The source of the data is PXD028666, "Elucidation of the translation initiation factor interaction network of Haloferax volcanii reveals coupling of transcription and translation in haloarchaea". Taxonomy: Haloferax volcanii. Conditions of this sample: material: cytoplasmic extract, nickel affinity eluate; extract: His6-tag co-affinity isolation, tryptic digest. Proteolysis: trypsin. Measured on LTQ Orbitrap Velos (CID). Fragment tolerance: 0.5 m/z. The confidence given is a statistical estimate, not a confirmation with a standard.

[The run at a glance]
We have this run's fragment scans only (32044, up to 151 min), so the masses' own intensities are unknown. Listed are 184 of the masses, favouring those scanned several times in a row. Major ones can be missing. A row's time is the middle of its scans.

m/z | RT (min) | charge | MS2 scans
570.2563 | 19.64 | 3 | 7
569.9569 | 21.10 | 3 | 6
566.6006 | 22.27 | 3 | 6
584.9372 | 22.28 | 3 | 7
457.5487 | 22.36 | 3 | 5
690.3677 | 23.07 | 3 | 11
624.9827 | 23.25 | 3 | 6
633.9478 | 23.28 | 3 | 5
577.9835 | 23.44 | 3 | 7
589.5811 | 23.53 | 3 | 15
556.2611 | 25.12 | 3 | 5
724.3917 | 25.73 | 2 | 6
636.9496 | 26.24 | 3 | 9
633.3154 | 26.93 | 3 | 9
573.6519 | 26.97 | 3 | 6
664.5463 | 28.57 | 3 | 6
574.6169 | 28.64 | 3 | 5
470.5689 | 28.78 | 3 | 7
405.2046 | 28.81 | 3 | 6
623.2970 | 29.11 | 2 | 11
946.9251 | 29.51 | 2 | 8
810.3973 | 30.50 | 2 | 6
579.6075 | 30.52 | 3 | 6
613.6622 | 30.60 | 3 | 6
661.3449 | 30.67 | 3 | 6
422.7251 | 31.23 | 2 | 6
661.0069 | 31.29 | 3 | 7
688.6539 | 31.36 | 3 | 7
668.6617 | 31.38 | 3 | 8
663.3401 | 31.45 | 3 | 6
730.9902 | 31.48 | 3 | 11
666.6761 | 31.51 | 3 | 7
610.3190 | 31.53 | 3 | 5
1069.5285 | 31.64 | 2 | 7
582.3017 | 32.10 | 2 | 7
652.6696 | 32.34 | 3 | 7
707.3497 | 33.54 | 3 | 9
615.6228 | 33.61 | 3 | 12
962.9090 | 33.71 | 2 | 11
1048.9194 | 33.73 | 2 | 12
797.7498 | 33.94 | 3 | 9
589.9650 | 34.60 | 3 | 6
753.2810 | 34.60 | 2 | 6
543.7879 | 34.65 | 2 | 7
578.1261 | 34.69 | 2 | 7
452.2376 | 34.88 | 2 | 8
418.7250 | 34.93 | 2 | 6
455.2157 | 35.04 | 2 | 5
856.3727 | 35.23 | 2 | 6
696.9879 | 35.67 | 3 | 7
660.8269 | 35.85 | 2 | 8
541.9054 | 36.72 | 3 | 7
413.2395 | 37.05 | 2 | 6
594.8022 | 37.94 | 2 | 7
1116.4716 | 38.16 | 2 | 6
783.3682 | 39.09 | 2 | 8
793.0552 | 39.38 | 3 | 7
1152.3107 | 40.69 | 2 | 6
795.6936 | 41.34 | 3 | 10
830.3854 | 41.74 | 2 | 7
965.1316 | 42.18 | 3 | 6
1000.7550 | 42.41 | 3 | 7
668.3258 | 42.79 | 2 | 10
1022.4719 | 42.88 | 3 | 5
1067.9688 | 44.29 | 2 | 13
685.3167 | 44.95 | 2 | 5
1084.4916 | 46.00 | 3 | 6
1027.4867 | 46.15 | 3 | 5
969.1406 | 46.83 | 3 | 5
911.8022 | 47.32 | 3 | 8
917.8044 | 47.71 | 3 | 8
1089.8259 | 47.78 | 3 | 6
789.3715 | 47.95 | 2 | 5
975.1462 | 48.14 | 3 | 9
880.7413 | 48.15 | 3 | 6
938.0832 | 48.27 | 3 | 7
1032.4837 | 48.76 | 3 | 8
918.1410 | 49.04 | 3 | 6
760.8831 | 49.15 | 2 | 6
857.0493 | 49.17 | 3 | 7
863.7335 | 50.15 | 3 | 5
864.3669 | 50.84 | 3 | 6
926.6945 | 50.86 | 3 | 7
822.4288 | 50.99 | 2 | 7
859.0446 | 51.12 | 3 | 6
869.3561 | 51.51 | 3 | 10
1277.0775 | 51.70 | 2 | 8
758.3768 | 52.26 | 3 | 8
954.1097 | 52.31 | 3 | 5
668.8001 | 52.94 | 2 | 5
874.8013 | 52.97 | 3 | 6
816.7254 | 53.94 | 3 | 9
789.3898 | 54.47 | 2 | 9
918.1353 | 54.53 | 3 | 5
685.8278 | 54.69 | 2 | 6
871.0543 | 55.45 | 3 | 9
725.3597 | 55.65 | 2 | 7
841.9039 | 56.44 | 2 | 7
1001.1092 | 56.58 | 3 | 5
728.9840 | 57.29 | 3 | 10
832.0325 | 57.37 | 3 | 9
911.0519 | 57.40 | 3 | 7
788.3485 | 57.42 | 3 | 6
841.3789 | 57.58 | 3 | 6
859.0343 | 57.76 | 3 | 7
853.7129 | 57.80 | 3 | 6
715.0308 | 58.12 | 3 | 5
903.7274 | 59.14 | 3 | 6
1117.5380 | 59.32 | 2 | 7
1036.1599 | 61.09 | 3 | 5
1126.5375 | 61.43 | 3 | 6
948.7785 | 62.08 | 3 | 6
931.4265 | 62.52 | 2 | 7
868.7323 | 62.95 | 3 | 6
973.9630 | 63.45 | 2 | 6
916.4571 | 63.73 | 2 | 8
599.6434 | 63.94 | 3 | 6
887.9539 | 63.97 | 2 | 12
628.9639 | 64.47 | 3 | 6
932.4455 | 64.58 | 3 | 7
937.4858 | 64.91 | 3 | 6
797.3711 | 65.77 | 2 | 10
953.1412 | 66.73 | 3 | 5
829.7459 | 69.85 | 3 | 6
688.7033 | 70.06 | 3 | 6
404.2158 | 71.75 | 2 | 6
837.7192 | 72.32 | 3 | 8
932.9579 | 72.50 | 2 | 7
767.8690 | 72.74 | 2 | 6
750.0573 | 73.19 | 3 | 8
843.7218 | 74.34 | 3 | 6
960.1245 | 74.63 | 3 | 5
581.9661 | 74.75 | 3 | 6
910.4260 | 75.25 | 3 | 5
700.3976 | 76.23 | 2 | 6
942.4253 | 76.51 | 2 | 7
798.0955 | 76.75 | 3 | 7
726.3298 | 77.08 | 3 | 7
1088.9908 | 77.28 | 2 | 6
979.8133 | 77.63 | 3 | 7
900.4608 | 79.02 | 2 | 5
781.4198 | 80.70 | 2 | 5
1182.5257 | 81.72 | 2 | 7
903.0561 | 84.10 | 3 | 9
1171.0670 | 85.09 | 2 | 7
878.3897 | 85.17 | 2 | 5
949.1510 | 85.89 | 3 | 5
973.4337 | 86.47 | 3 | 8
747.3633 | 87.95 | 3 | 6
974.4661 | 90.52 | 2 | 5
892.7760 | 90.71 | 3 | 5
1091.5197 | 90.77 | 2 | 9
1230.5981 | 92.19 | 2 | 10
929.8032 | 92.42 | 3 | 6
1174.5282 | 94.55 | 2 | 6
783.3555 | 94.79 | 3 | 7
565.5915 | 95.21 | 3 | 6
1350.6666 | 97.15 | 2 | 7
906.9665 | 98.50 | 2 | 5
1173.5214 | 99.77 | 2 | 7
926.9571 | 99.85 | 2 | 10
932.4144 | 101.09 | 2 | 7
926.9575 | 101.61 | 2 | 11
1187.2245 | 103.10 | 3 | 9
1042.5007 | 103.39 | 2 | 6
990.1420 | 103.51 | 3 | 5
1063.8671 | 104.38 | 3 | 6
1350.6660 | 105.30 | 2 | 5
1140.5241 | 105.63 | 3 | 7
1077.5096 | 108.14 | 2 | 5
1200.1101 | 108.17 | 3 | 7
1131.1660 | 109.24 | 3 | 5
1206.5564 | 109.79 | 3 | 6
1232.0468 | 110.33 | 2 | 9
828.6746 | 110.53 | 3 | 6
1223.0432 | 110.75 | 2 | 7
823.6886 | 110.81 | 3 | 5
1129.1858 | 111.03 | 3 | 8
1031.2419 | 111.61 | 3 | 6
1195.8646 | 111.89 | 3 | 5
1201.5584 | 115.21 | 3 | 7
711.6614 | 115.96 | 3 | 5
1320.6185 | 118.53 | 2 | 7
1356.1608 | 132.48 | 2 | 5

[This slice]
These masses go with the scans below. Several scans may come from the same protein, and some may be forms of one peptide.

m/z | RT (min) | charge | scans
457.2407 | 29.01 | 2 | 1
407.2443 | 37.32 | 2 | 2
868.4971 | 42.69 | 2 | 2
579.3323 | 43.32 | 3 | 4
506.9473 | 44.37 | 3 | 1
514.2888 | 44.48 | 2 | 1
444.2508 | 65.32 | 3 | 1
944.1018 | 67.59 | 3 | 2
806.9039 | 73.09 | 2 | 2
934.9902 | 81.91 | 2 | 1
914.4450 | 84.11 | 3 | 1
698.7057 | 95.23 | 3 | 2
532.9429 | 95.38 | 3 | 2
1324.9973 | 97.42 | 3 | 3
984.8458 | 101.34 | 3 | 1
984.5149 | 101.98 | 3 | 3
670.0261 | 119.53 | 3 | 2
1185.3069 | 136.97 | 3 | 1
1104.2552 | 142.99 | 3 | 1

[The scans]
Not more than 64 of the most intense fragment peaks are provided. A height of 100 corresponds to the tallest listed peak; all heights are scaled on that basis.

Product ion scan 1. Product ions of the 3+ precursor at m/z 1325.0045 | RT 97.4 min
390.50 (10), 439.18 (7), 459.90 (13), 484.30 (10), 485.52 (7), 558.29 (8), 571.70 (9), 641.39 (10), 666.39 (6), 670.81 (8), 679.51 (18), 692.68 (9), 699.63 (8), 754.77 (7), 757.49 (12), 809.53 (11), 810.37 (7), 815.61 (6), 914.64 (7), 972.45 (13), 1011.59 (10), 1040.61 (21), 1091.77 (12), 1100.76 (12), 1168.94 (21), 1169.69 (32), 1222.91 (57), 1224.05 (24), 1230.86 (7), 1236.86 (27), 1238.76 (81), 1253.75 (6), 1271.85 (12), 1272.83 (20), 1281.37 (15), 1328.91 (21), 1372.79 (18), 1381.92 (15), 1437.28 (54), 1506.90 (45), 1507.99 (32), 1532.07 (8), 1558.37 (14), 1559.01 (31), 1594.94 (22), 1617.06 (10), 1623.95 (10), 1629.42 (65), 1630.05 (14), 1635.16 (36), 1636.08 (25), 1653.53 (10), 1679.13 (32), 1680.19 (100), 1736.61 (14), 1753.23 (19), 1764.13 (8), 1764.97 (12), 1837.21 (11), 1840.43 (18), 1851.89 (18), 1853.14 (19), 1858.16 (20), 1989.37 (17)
Marked peaks: 1238.76 y33+++, 1629.42 y29++, 1437.28 y25++, 1506.90 y12, 1635.16 y14, 1507.99 y12 13C, 1679.13 y30++, 1636.08 y14 13C, 1040.61 y8, 1328.91 b13, 1272.83 y22++, 1558.37 y27++, 1100.76 b11, 390.50 y3, 1617.06 y14-H2O, 1764.13 y15
Best match: TGTPFIVAANKIDTTPGWNPQEGAPIQKTYEEQSQR
Estimated confidence: 90%
Protein: Probable translation initiation factor IF-2 (infB, A0A8T5C3N7)

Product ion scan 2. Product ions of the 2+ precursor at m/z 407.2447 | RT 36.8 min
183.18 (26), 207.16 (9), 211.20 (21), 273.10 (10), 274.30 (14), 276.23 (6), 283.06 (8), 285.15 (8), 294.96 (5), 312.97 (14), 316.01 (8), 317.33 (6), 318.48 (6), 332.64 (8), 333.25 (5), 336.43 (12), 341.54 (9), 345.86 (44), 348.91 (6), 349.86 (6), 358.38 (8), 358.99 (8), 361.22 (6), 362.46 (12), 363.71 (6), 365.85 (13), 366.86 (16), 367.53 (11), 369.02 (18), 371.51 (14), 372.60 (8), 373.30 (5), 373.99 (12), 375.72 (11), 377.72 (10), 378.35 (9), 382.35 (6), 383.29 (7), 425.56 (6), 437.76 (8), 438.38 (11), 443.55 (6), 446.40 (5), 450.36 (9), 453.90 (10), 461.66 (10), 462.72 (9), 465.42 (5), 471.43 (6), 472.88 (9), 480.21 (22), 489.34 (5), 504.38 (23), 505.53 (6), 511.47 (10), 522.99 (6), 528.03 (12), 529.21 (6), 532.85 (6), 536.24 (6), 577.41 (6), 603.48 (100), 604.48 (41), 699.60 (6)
Marked peaks: 603.48 y5, 604.48 y5 13C, 183.18 a2, 504.38 y4, 211.20 b2, 274.30 y2, 505.53 y4 13C
Best match: PIVTEVR
Estimated confidence: 90%
Protein: Probable translation initiation factor IF-2 (infB, A0A8T5C3N7)

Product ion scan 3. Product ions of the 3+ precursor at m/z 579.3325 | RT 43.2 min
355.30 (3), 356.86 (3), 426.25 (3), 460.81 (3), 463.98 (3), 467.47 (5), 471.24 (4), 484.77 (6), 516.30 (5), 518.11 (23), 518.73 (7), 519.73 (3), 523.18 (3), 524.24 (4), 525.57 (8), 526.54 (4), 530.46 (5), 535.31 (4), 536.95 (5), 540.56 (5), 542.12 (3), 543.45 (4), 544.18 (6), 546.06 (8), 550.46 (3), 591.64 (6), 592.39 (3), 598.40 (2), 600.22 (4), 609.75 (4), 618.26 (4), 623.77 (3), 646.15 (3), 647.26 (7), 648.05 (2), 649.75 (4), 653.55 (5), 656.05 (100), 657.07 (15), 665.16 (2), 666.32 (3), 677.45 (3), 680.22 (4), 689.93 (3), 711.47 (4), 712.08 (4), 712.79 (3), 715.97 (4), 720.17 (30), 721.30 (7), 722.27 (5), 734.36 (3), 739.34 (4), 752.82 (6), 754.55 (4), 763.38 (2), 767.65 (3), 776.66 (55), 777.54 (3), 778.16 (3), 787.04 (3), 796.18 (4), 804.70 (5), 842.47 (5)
Marked peaks: 656.05 y11++, 776.66 y13++, 720.17 y12++, 518.11 y13+++, 546.06 b10++, 426.25 b4
Best match: ALLQPRPNAEIRTEK
Estimated confidence: 90%
Protein: Probable translation initiation factor IF-2 (infB, A0A8T5C3N7)

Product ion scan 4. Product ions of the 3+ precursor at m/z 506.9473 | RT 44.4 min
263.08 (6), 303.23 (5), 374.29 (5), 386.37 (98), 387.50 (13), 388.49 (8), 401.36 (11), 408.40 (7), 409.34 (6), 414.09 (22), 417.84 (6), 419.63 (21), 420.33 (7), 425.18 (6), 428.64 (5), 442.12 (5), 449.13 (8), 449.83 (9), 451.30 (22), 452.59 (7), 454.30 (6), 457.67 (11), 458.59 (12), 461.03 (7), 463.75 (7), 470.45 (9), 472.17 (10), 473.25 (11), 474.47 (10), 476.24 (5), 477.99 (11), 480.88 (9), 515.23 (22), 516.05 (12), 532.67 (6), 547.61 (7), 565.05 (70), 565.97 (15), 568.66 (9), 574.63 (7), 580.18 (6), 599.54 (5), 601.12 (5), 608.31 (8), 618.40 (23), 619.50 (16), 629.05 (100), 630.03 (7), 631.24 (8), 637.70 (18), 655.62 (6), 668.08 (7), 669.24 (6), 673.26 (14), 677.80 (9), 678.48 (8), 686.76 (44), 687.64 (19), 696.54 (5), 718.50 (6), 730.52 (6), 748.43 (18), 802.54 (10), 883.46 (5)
Marked peaks: 629.05 y12++, 386.37 y8++, 565.05 y11++, 686.76 y13++ or b13++, 515.23 y10++, 637.70 b12++, 748.43 b6, 473.25 b4-NH3, 263.08 b2, 303.23 y3
Best match: FDKVEEVRAAAGVK
Estimated confidence: 99%
Protein: Probable translation initiation factor IF-2 (infB, A0A8T5C3N7)

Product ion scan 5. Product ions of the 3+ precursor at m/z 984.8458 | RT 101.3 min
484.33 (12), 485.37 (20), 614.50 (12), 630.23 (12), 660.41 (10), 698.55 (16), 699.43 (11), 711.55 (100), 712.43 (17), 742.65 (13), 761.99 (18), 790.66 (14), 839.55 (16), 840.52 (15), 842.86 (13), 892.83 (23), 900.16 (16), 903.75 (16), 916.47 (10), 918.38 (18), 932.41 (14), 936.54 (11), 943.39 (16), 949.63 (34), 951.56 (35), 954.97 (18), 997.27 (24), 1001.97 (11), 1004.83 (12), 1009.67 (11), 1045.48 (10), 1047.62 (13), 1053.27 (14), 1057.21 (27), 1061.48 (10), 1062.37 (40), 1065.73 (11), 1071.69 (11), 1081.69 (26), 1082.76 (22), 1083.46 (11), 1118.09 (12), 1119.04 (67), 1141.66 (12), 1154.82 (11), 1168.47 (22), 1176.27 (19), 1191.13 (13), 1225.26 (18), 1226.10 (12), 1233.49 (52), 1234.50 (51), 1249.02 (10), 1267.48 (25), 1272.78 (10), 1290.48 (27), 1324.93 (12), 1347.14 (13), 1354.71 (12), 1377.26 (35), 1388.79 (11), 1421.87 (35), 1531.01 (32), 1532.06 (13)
Marked peaks: 711.55 y13++, 1119.04 y21++, 951.56 y27+++, 1421.87 y13, 949.63 y9-H2O, 1081.69 y10, 1082.76 y10 13C, 485.37 y4, 761.99 y14++, 1225.26 y23++, 698.55 b7-H2O, 932.41 y26+++, 742.65 y7, 1347.14 y25++, 484.33 y9++, 1324.93 y12, 936.54 b18++
Best match: TGTPFIVAAN[Deamidated]KIDTTPGWNPQEGAPIQK
Estimated confidence: 75%
Also possible: none of these (25%)
Protein: Probable translation initiation factor IF-2 (infB, A0A8T5C3N7), if the peptide is right

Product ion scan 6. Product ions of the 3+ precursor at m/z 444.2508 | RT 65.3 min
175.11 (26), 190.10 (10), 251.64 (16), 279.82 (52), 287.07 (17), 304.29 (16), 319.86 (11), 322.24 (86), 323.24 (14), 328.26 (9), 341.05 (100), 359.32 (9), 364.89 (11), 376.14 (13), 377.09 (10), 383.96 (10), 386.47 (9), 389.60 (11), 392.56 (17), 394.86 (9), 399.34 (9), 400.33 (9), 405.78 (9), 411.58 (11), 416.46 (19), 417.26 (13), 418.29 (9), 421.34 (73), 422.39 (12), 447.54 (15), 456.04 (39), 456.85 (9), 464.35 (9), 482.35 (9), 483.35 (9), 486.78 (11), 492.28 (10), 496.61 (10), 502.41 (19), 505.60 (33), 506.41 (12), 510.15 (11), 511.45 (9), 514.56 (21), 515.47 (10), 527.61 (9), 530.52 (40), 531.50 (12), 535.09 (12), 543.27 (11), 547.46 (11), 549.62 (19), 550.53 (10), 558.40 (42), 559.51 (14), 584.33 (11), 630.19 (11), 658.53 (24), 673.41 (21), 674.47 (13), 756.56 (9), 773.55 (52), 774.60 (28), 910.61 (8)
Marked peaks: 322.24 y2, 421.34 y3, 773.55 b6, 279.82 y4++, 558.40 y4, 530.52 b4, 456.04 b7++, 505.60 b8++, 774.60 b6 13C, 175.11 y1, 658.53 b5, 673.41 y5, 514.56 y8++, 502.41 a4, 304.29 b2 or y2-H2O, 559.51 y4 13C, 422.39 y3 13C, 531.50 b4 13C, 399.34 b3-H2O, 910.61 b7
Best match: FRILQDHVFR
Estimated confidence: 99%
Protein: Probable translation initiation factor IF-2 (infB, A0A8T5C3N7)

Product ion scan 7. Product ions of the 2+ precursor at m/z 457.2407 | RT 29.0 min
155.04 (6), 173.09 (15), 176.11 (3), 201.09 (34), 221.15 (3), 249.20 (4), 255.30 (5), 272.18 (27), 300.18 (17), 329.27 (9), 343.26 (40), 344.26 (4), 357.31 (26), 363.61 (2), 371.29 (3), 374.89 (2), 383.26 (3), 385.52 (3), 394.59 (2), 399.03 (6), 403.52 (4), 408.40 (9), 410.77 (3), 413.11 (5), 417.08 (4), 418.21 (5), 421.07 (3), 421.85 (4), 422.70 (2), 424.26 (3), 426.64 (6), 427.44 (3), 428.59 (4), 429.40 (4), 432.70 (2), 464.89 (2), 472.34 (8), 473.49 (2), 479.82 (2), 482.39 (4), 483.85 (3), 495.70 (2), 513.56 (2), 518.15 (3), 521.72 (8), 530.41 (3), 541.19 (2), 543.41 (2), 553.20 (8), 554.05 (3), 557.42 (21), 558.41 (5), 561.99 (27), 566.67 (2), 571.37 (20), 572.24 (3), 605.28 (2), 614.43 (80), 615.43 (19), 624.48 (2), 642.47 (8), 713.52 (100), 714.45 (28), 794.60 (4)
Marked peaks: 713.52 y7, 614.43 y6, 343.26 y3, 201.09 b2, 714.45 y7 13C, 272.18 y2 or a3, 357.31 b4, 557.42 y5, 571.37 b6, 615.43 y6 13C, 300.18 b3, 173.09 a2, 329.27 a4, 642.47 b7, 472.34 b5, 558.41 y5 13C, 572.24 b6 13C, 543.41 a6, 624.48 b7-H2O, 473.49 b5 13C
Best match: AEVGDVAPR
Estimated confidence: 99%
Protein: Probable translation initiation factor IF-2 (infB, A0A8T5C3N7)

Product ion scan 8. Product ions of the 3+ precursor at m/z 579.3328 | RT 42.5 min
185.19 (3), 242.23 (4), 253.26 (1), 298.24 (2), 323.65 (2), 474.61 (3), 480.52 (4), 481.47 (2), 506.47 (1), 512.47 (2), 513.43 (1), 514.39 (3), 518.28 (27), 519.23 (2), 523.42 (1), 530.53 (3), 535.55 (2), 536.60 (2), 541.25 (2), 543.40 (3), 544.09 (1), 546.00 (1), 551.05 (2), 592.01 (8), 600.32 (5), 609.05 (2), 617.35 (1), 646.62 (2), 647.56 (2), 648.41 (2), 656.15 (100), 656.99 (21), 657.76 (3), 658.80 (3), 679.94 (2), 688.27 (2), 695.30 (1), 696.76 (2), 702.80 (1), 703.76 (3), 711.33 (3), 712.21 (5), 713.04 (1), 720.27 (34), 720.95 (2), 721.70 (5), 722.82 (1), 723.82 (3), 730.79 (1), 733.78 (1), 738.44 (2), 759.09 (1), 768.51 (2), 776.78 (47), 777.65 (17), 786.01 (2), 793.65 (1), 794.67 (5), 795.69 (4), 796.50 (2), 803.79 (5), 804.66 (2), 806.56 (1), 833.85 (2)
The same precursor as scan 3. The peaks in common include that scan's y11++, y12++, y13++ and y13+++.
Marked peaks: 656.15 y11++, 776.78 y13++, 720.27 y12++, 518.28 y13+++, 185.19 b2
Best match: ALLQPRPNAEIRTEK
Estimated confidence: 99%
Protein: Probable translation initiation factor IF-2 (infB, A0A8T5C3N7)

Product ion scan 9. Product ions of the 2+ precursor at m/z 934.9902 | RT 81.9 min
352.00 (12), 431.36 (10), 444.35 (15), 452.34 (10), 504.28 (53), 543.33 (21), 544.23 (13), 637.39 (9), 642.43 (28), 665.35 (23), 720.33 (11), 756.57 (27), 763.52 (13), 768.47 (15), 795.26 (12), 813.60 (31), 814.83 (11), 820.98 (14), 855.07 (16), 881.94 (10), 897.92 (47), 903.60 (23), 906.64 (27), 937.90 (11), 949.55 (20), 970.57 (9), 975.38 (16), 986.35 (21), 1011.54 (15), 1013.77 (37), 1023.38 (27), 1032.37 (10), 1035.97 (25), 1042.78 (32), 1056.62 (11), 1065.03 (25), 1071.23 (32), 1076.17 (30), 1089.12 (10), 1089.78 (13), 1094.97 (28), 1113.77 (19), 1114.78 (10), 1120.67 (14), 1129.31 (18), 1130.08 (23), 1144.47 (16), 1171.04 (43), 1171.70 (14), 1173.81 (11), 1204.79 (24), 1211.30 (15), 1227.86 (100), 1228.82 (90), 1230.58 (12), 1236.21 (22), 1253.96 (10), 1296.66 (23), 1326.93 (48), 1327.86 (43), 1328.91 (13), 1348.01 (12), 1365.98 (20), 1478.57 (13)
Marked peaks: 1227.86 y12, 1228.82 y12 13C, 504.28 y4, 1326.93 y13, 1171.04 y11, 1327.86 y13 13C, 1042.78 y9, 813.60 y7, 642.43 b7, 756.57 b9, 543.33 b6, 1365.98 b15, 1113.77 y10, 444.35 b5, 1348.01 b15-H2O, 1056.62 b12, 1114.78 y10 13C
Best match: AGDTVVVGGANDPIVTEVR
Estimated confidence: 90%
Protein: Probable translation initiation factor IF-2 (infB, A0A8T5C3N7)

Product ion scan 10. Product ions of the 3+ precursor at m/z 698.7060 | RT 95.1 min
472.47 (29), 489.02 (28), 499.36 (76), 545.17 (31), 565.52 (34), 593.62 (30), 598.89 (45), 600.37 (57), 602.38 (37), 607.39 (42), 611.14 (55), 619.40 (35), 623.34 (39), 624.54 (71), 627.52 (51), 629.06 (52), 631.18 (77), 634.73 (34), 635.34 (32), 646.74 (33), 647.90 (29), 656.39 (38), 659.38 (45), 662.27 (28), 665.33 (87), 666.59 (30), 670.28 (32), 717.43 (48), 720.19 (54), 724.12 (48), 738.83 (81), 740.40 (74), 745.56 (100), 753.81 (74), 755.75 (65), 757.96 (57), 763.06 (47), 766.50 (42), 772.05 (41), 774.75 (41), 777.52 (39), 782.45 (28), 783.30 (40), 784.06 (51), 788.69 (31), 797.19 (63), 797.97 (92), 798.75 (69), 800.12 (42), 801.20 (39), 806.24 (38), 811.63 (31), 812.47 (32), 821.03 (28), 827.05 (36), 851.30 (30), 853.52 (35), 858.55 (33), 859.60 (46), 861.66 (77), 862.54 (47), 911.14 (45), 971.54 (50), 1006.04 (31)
Marked peaks: 499.36 y5, 763.06 b16++, 911.14 b20++, 827.05 b18++, 565.52 y11++, 662.27 b14++ or y13-H2O++
Best match: AAAGVKIAAPDLEDAMAGAPVR
Estimated confidence: 90%
Protein: Probable translation initiation factor IF-2 (infB, A0A8T5C3N7)

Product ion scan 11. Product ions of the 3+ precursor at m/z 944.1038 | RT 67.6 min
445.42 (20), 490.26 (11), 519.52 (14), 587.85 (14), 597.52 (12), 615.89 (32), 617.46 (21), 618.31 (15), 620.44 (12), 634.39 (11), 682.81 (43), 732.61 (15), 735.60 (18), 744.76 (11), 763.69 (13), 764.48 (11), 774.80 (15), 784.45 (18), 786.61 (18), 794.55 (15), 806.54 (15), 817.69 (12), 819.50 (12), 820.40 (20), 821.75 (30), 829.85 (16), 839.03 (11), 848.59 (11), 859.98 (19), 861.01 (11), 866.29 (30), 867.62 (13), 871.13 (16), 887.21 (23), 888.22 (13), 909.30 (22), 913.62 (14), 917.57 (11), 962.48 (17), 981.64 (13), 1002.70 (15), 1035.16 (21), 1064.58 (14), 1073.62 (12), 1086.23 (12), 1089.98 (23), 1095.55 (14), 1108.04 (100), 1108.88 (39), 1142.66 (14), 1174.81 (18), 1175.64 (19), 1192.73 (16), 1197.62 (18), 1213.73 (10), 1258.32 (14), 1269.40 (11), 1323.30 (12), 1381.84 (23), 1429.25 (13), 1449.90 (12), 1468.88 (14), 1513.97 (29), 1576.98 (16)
Marked peaks: 1381.84 b12, 617.46 b5 or y6-NH3, 1175.64 y11-NH3, 1192.73 y11, 519.52 y5, 1258.32 y24++, 1064.58 y10, 1468.88 b13, 763.69 b14++ or y7, 1449.90 y14, 634.39 y6, 917.57 y9-H2O
Best match: WEDGEPNRVGQLSGIQEN[Deamidated]GEDVSSAR
Estimated confidence: 65%
Also possible: none of these (35%)
Protein: Probable translation initiation factor IF-2 (infB, A0A8T5C3N7), if the peptide is right

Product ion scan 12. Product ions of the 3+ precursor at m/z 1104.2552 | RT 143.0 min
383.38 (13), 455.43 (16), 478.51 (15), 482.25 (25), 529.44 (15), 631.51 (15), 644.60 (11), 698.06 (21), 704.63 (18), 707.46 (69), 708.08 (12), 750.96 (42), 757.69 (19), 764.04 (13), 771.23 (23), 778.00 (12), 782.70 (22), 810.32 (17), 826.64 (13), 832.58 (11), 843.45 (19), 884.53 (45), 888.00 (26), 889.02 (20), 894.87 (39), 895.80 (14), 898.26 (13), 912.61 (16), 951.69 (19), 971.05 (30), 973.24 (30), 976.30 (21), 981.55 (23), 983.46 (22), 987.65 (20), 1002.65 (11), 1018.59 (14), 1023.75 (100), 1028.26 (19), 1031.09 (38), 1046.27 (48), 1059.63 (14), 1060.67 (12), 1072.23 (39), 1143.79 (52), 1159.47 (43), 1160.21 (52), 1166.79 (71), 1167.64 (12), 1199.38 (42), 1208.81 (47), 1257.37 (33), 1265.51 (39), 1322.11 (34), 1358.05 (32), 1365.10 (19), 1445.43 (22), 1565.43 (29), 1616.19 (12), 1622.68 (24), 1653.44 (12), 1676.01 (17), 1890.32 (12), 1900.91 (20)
Marked peaks: 1208.81 y21++ or b13, 1159.47 y20++, 1265.51 y22++, 1322.11 y23++, 888.00 y15++, 771.23 y13++, 981.55 y26+++, 757.69 y6, 529.44 y4, 644.60 y5, 1002.65 y17++
Best match: GGALADIAILVVDVNDSFQPQTEEAIDILKR
Estimated confidence: 90%
Protein: Probable translation initiation factor IF-2 (infB, A0A8T5C3N7)

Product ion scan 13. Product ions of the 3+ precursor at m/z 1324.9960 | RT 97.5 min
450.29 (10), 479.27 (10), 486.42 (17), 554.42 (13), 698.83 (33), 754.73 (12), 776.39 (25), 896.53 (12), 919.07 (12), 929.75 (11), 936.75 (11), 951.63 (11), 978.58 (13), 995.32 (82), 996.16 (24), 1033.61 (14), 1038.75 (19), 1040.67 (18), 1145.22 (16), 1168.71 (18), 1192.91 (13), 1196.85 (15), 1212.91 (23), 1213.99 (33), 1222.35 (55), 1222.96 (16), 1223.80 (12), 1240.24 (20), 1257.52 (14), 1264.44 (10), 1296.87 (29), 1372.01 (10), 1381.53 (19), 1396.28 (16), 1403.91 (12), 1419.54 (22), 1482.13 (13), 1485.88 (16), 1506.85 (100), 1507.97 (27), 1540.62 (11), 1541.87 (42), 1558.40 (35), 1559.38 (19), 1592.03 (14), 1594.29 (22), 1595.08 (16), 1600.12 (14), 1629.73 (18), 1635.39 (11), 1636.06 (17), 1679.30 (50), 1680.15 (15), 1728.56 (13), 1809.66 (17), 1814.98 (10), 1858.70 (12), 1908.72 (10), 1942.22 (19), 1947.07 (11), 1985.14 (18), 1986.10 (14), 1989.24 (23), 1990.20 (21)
The same precursor as scan 1 and at about the same time. Recurring here: scan 1's y8, y12, y27++, y29++ and y30++.
Marked peaks: 1506.85 y12, 995.32 y17++, 1222.35 y21++, 1679.30 y30++, 1558.40 y27++, 1213.99 b12, 1296.87 y10, 1507.97 y12 13C, 776.39 y6, 1989.24 y17, 1990.20 y17 13C, 1629.73 y29++, 1168.71 y9, 1040.67 y8, 1985.14 b19, 486.42 b5-H2O, 1145.22 y19++, 1196.85 b12-NH3, 1986.10 b19 13C, 1728.56 b32++, 1372.01 y24-H2O++
Best match: TGTPFIVAANKIDTTPGWNPQEGAPIQKTYEEQSQR
Estimated confidence: 90%
Protein: Probable translation initiation factor IF-2 (infB, A0A8T5C3N7)

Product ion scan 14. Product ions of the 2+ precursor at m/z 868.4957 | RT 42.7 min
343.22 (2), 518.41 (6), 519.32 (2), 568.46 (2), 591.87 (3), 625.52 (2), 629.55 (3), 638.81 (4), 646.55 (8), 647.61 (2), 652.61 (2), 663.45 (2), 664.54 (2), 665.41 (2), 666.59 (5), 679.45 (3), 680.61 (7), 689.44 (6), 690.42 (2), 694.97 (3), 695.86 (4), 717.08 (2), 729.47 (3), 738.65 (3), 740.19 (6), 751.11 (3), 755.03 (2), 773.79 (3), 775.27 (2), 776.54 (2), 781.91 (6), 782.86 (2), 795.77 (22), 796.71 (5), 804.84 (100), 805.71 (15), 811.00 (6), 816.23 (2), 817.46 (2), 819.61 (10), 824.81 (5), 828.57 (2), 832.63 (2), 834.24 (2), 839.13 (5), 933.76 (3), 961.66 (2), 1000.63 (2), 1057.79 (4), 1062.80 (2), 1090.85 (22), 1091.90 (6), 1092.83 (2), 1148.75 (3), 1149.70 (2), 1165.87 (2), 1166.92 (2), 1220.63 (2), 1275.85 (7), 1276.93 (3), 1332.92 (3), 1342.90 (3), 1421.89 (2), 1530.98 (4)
Marked peaks: 795.77 b14++, 1090.85 b10, 646.55 y5, 1091.90 b10 13C, 1057.79 y9, 629.55 y5-NH3, 933.76 a9, 679.45 b6, 1342.90 b12-NH3, 647.61 y5 13C
Best match: ALLQPRPNAEIRTEK
Estimated confidence: 98%
Protein: Probable translation initiation factor IF-2 (infB, A0A8T5C3N7)

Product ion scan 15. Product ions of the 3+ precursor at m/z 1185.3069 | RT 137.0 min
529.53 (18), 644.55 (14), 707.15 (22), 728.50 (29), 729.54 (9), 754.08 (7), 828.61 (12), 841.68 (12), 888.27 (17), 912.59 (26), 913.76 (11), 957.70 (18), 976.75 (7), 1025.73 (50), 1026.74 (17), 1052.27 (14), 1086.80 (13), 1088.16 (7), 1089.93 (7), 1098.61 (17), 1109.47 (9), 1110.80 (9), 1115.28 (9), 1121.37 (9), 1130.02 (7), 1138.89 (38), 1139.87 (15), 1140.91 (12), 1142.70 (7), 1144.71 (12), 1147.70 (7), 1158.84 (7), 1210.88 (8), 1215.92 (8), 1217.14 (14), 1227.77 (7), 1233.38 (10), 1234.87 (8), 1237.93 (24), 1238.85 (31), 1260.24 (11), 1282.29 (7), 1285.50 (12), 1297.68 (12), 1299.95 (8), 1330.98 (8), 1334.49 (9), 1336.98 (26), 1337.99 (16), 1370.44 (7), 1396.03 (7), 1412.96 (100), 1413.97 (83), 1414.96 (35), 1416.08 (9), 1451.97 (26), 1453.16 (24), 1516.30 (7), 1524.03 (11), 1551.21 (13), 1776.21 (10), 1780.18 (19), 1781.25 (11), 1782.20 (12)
Against scan 12, this peptide measures about 243.16 Da heavier. Shared peaks include scan 12's y4, y5 and y15++.
Marked peaks: 1412.96 y12, 1025.73 b11, 1138.89 b12, 728.50 b8, 912.59 b10, 1336.98 b14, 1451.97 b15, 1453.16 b15 13C, 1237.93 b13, 707.15 y12++, 1780.18 b18, 529.53 y4, 957.70 y8, 888.27 y15++, 1026.74 b11 13C, 1337.99 b14 13C, 1139.87 b12 13C, 1052.27 y18++, 644.55 y5, 1086.80 y9, 828.61 y7, 841.68 b9, 1781.25 b18 13C, 913.76 b10 13C, 1524.03 y13-NH3, 729.54 b8 13C, 1110.80 a12, 1234.87 b24++, 1396.03 y12-NH3
Best match: SRGGALADIAILVVDVNDSFQPQTEEAIDILKR
Estimated confidence: 90%
Protein: Probable translation initiation factor IF-2 (infB, A0A8T5C3N7)

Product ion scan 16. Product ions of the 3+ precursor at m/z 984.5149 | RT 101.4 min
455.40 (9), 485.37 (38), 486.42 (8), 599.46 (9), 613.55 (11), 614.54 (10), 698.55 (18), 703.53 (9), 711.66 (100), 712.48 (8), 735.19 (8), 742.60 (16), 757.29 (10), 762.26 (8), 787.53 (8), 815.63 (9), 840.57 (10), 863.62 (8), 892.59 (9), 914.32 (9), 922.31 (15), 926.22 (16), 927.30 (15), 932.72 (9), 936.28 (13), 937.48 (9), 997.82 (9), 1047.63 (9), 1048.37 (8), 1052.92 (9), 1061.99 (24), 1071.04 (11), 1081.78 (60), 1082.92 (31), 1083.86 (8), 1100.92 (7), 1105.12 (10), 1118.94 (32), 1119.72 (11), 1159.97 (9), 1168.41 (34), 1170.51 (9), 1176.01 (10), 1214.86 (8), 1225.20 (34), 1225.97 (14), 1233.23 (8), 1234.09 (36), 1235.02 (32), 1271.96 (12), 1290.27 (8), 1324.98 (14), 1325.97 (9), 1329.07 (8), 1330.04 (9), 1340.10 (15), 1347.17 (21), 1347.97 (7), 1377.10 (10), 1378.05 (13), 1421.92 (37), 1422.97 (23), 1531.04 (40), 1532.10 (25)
Relative to scan 13, this peptide measures about 1021.44 Da lighter. Shifted by that mass, divided by the ion's charge: that scan's y12 to 485.37 (y4 here), y21++ to 711.66 (y13++ here), y27++ to 1047.63 (y19++ here), y29++ to 1118.94 (y21++ here), y30++ to 1168.41 (y22++ here).
Marked peaks: 711.66 y13++, 1081.78 y10, 1531.04 b15, 485.37 y4, 1421.92 y13, 1234.09 b24++, 1168.41 y22++, 1118.94 y21++, 1082.92 y10 13C, 1532.10 b15 13C, 1422.97 y13 13C, 1347.17 y25++, 698.55 b7-H2O, 742.60 y7, 1324.98 y12, 936.28 b18++, 613.55 y6, 757.29 b15-H2O++, 840.57 b9-H2O, 1170.51 b22++, 1047.63 y19++, 1325.97 y12 13C, 599.46 b6-H2O, 762.26 y14++, 787.53 b8, 1329.07 b13, 1100.92 b11
Best match: TGTPFIVAANKIDTTPGWNPQEGAPIQK
Estimated confidence: 99%
Protein: Probable translation initiation factor IF-2 (infB, A0A8T5C3N7)

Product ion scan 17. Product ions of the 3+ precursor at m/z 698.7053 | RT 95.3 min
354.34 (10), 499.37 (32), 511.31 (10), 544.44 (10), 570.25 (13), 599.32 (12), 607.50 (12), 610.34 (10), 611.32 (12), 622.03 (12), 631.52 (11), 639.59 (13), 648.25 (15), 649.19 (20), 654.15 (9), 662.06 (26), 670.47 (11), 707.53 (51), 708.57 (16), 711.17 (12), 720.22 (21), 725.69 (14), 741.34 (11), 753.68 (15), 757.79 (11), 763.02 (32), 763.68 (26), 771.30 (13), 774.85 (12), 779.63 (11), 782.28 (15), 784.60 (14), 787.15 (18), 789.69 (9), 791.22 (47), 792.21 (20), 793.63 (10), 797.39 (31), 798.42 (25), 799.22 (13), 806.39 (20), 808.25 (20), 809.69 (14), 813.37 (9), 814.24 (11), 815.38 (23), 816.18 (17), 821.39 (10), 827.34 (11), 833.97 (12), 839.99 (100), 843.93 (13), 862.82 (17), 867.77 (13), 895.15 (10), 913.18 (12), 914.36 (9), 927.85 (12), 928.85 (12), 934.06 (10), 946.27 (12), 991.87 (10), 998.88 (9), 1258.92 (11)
Marked peaks: 763.02 b16++, 499.37 y5, 662.06 b14++, 862.82 b19++ or y17++, 570.25 y6, 611.32 b7
Best match: AAAGVKIAAPDLEDAMAGAPVR
Estimated confidence: 90%
Protein: Probable translation initiation factor IF-2 (infB, A0A8T5C3N7)

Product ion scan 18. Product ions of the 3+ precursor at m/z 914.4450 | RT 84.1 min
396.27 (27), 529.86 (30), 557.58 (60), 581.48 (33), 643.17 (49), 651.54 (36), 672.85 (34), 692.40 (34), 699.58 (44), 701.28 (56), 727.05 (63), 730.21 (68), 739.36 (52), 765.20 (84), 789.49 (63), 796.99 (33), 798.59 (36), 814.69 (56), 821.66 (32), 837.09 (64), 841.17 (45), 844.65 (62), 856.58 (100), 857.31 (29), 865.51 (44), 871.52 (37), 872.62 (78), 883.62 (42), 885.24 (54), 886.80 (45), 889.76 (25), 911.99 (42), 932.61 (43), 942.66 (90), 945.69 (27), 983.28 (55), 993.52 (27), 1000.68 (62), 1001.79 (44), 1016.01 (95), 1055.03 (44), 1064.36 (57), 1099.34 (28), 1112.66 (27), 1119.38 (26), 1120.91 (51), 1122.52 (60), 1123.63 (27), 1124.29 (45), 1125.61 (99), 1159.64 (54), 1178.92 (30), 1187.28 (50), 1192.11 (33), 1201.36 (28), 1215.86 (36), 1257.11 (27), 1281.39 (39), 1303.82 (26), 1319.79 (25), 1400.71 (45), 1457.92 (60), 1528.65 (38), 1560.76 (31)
Marked peaks: 765.20 y15++, 789.49 y6, 557.58 b9++, 1457.92 y14, 814.69 y16++, 701.28 y13++, 885.24 b7, 1159.64 y10, 1400.71 y13, 1215.86 y23++, 857.31 a7, 1303.82 y12
Best match: YM[Oxidation]KDEMAIDVAGPGSGTVLEVKEER via the M+1 peak
Estimated confidence: 55%
Also possible: YMKDEM[Oxidation]AIDVAGPGSGTVLEVKEER via the M+1 peak (35%); none of these (10%)
Protein: Probable translation initiation factor IF-2 (infB, A0A8T5C3N7)

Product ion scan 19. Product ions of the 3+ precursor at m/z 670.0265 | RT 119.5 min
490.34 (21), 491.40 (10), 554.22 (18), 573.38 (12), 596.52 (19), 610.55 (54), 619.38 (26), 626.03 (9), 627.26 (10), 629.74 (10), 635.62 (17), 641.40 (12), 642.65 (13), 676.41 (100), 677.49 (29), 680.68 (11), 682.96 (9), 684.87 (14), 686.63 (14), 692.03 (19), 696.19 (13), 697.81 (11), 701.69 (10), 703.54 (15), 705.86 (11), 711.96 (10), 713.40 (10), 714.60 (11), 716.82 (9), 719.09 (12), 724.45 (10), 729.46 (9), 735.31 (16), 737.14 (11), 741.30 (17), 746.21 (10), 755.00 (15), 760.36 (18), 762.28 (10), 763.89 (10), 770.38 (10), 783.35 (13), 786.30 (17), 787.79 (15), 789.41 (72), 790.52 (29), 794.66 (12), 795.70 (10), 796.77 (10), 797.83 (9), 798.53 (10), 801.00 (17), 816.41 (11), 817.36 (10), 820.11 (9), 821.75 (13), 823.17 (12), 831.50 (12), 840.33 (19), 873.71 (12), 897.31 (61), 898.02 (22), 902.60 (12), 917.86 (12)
Marked peaks: 676.41 y6, 789.41 y7, 897.31 y15++, 610.55 b10++, 677.49 y6 13C, 790.52 y7 13C, 619.38 y5, 490.34 y4, 573.38 b5, 902.60 y8
Best match: SKLDEKLYEIIGELSDR
Estimated confidence: 99%
Protein: Probable translation initiation factor IF-2 (infB, A0A8T5C3N7)

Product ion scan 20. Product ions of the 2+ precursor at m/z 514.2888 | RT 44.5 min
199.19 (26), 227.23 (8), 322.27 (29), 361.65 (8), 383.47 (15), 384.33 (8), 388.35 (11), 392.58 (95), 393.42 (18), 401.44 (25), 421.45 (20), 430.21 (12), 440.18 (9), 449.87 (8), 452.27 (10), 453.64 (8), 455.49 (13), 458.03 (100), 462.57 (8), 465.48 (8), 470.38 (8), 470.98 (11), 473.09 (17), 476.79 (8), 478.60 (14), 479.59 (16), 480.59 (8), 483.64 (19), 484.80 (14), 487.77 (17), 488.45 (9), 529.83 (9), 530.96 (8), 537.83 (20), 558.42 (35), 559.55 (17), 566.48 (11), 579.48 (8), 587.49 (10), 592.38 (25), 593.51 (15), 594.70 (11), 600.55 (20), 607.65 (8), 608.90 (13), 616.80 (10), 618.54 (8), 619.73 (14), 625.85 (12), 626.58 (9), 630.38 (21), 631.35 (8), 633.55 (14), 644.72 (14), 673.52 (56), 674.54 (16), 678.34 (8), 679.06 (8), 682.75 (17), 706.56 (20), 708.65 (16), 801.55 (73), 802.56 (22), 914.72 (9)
Against scan 6, the neutral mass is about 303.17 Da lighter. The peaks in common include that scan's y2, y3, y4 and y5. Shifted by that mass: that scan's b4 to 227.23 (b2 here), b6 to 470.38 (b4 here).
Marked peaks: 458.03 y7++, 392.58 y6-H2O++, 801.55 y6, 673.52 y5, 558.42 y4, 322.27 y2, 401.44 y6++, 802.56 y6 13C, 706.56 b6, 421.45 y3, 559.55 y4 13C, 674.54 y5 13C, 914.72 y7, 227.23 b2, 470.38 b4
Best match: ILQDHVFR
Estimated confidence: 98%
Protein: Probable translation initiation factor IF-2 (infB, A0A8T5C3N7)

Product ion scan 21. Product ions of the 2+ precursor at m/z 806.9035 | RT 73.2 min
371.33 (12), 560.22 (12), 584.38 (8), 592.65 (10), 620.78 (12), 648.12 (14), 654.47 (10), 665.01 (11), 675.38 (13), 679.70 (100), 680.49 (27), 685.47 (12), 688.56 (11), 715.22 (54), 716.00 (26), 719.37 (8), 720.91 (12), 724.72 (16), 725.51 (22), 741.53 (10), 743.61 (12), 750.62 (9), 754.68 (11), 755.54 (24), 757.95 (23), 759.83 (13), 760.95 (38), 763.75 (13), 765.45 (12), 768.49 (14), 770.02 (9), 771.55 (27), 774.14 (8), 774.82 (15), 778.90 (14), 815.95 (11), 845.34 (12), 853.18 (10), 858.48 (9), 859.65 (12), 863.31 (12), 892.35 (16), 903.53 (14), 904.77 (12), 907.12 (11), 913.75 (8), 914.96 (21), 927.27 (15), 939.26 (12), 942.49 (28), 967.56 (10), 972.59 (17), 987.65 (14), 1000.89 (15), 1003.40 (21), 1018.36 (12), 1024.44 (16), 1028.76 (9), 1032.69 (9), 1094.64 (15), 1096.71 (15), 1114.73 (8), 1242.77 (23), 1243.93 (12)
Marked peaks: 679.70 y13++, 715.22 y14++, 903.53 y9, 371.33 y3, 750.62 y15++
Best match: IAAPDLEDAM[Oxidation]AGAPVR
Estimated confidence: 90%
Protein: Probable translation initiation factor IF-2 (infB, A0A8T5C3N7)

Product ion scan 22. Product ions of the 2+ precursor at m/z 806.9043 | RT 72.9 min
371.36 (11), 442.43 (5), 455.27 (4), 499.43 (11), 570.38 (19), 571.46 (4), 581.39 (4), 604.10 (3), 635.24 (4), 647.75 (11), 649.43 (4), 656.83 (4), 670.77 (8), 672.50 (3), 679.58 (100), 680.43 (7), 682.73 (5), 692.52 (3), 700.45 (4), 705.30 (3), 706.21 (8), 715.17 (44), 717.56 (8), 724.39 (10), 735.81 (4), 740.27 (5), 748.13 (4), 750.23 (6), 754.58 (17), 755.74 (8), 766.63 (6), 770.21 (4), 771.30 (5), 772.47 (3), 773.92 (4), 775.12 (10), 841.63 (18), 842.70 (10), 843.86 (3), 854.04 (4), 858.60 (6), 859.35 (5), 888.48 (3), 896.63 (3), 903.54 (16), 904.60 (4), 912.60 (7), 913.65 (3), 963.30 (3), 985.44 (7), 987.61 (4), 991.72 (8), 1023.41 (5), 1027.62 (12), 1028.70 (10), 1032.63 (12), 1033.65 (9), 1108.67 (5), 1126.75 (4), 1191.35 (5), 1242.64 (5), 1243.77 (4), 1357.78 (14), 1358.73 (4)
Same precursor as scan 21 and at about the same time. The peaks in common include that scan's y3, y9, y13++ and y14++.
Marked peaks: 679.58 y13++, 715.17 y14++, 570.38 y6, 903.54 y9, 1357.78 y13, 1032.63 y10, 371.36 y3, 499.43 y5, 1033.65 y10 13C, 717.56 y7, 1242.64 b13, 442.43 y4, 581.39 b6, 904.60 y9 13C, 571.46 y6 13C, 1358.73 y13 13C, 700.45 y7-NH3, 896.63 b9, 692.52 b7-H2O
Best match: IAAPDLEDAM[Oxidation]AGAPVR
Estimated confidence: 99%
Protein: Probable translation initiation factor IF-2 (infB, A0A8T5C3N7)

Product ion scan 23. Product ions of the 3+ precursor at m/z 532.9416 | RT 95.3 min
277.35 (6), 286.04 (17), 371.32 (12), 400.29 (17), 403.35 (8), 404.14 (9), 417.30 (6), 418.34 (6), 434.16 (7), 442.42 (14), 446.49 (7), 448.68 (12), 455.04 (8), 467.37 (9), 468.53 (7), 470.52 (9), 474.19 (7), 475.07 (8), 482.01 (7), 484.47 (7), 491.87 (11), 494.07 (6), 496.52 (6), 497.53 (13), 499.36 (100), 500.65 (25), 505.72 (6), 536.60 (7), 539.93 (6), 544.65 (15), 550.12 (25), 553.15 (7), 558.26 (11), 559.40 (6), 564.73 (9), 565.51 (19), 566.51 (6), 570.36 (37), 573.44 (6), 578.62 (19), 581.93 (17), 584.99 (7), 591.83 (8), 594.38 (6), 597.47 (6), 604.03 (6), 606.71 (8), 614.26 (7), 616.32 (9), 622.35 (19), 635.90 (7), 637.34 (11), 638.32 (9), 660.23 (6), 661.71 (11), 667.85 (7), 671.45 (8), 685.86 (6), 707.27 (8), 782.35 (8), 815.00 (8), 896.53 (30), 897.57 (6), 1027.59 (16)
Relative to scan 22, this peptide measures about 15.99 Da lighter. Shared peaks include that scan's b9, y3, y4, y5 and y6. Moved by the same mass, divided by the ion's charge: that scan's y13++ to 671.45.
Marked peaks: 499.36 y5, 570.36 y6, 896.53 b9, 550.12 b11++, 565.51 y11++, 578.62 b12++, 286.04 y6++, 1027.59 b10, 442.42 y4, 371.32 y3, 448.68 b9++, 671.45 y13++, 897.57 b9 13C
Best match: IAAPDLEDAMAGAPVR
Estimated confidence: 99%
Protein: Probable translation initiation factor IF-2 (infB, A0A8T5C3N7)

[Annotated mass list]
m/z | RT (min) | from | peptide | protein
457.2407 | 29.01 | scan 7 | AEVGDVAPR | infB
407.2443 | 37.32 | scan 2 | PIVTEVR | infB
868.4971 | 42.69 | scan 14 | ALLQPRPNAEIRTEK | infB
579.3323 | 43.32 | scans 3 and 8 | ALLQPRPNAEIRTEK | infB
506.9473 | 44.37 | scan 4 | FDKVEEVRAAAGVK | infB
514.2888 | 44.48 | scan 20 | ILQDHVFR | infB
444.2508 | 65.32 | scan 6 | FRILQDHVFR | infB
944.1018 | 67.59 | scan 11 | WEDGEPNRVGQLSGIQEN[Deamidated]GEDVSSAR (uncertain) | infB, if the peptide is right
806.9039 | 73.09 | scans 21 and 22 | IAAPDLEDAM[Oxidation]AGAPVR | infB
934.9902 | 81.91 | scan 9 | AGDTVVVGGANDPIVTEVR | infB
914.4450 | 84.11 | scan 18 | YM[Oxidation]KDEMAIDVAGPGSGTVLEVKEER via the M+1 peak (site uncertain) | infB
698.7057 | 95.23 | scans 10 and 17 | AAAGVKIAAPDLEDAMAGAPVR | infB
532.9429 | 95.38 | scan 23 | IAAPDLEDAMAGAPVR | infB
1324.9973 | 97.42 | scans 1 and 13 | TGTPFIVAANKIDTTPGWNPQEGAPIQKTYEEQSQR | infB
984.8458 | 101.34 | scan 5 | TGTPFIVAAN[Deamidated]KIDTTPGWNPQEGAPIQK (uncertain) | infB, if the peptide is right
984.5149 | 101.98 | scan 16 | TGTPFIVAANKIDTTPGWNPQEGAPIQK | infB
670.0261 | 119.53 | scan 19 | SKLDEKLYEIIGELSDR | infB
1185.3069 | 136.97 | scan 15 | SRGGALADIAILVVDVNDSFQPQTEEAIDILKR | infB
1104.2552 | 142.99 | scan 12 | GGALADIAILVVDVNDSFQPQTEEAIDILKR | infB

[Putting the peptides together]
- Scans 1, 2, 3, 4, 6, 7, 8, 9, 10, 12, 13, 14, 15, 16, 17, 18, 19, 20, 21, 22 and 23: 15 peptides of Probable translation initiation factor IF-2 (infB, A0A8T5C3N7). These scans cover residues 96-164, 167-183, 227-251, 268-301, 303-332, 389-397 and 473-482 of its 600 residues. Scans 5 and 11 may belong here too.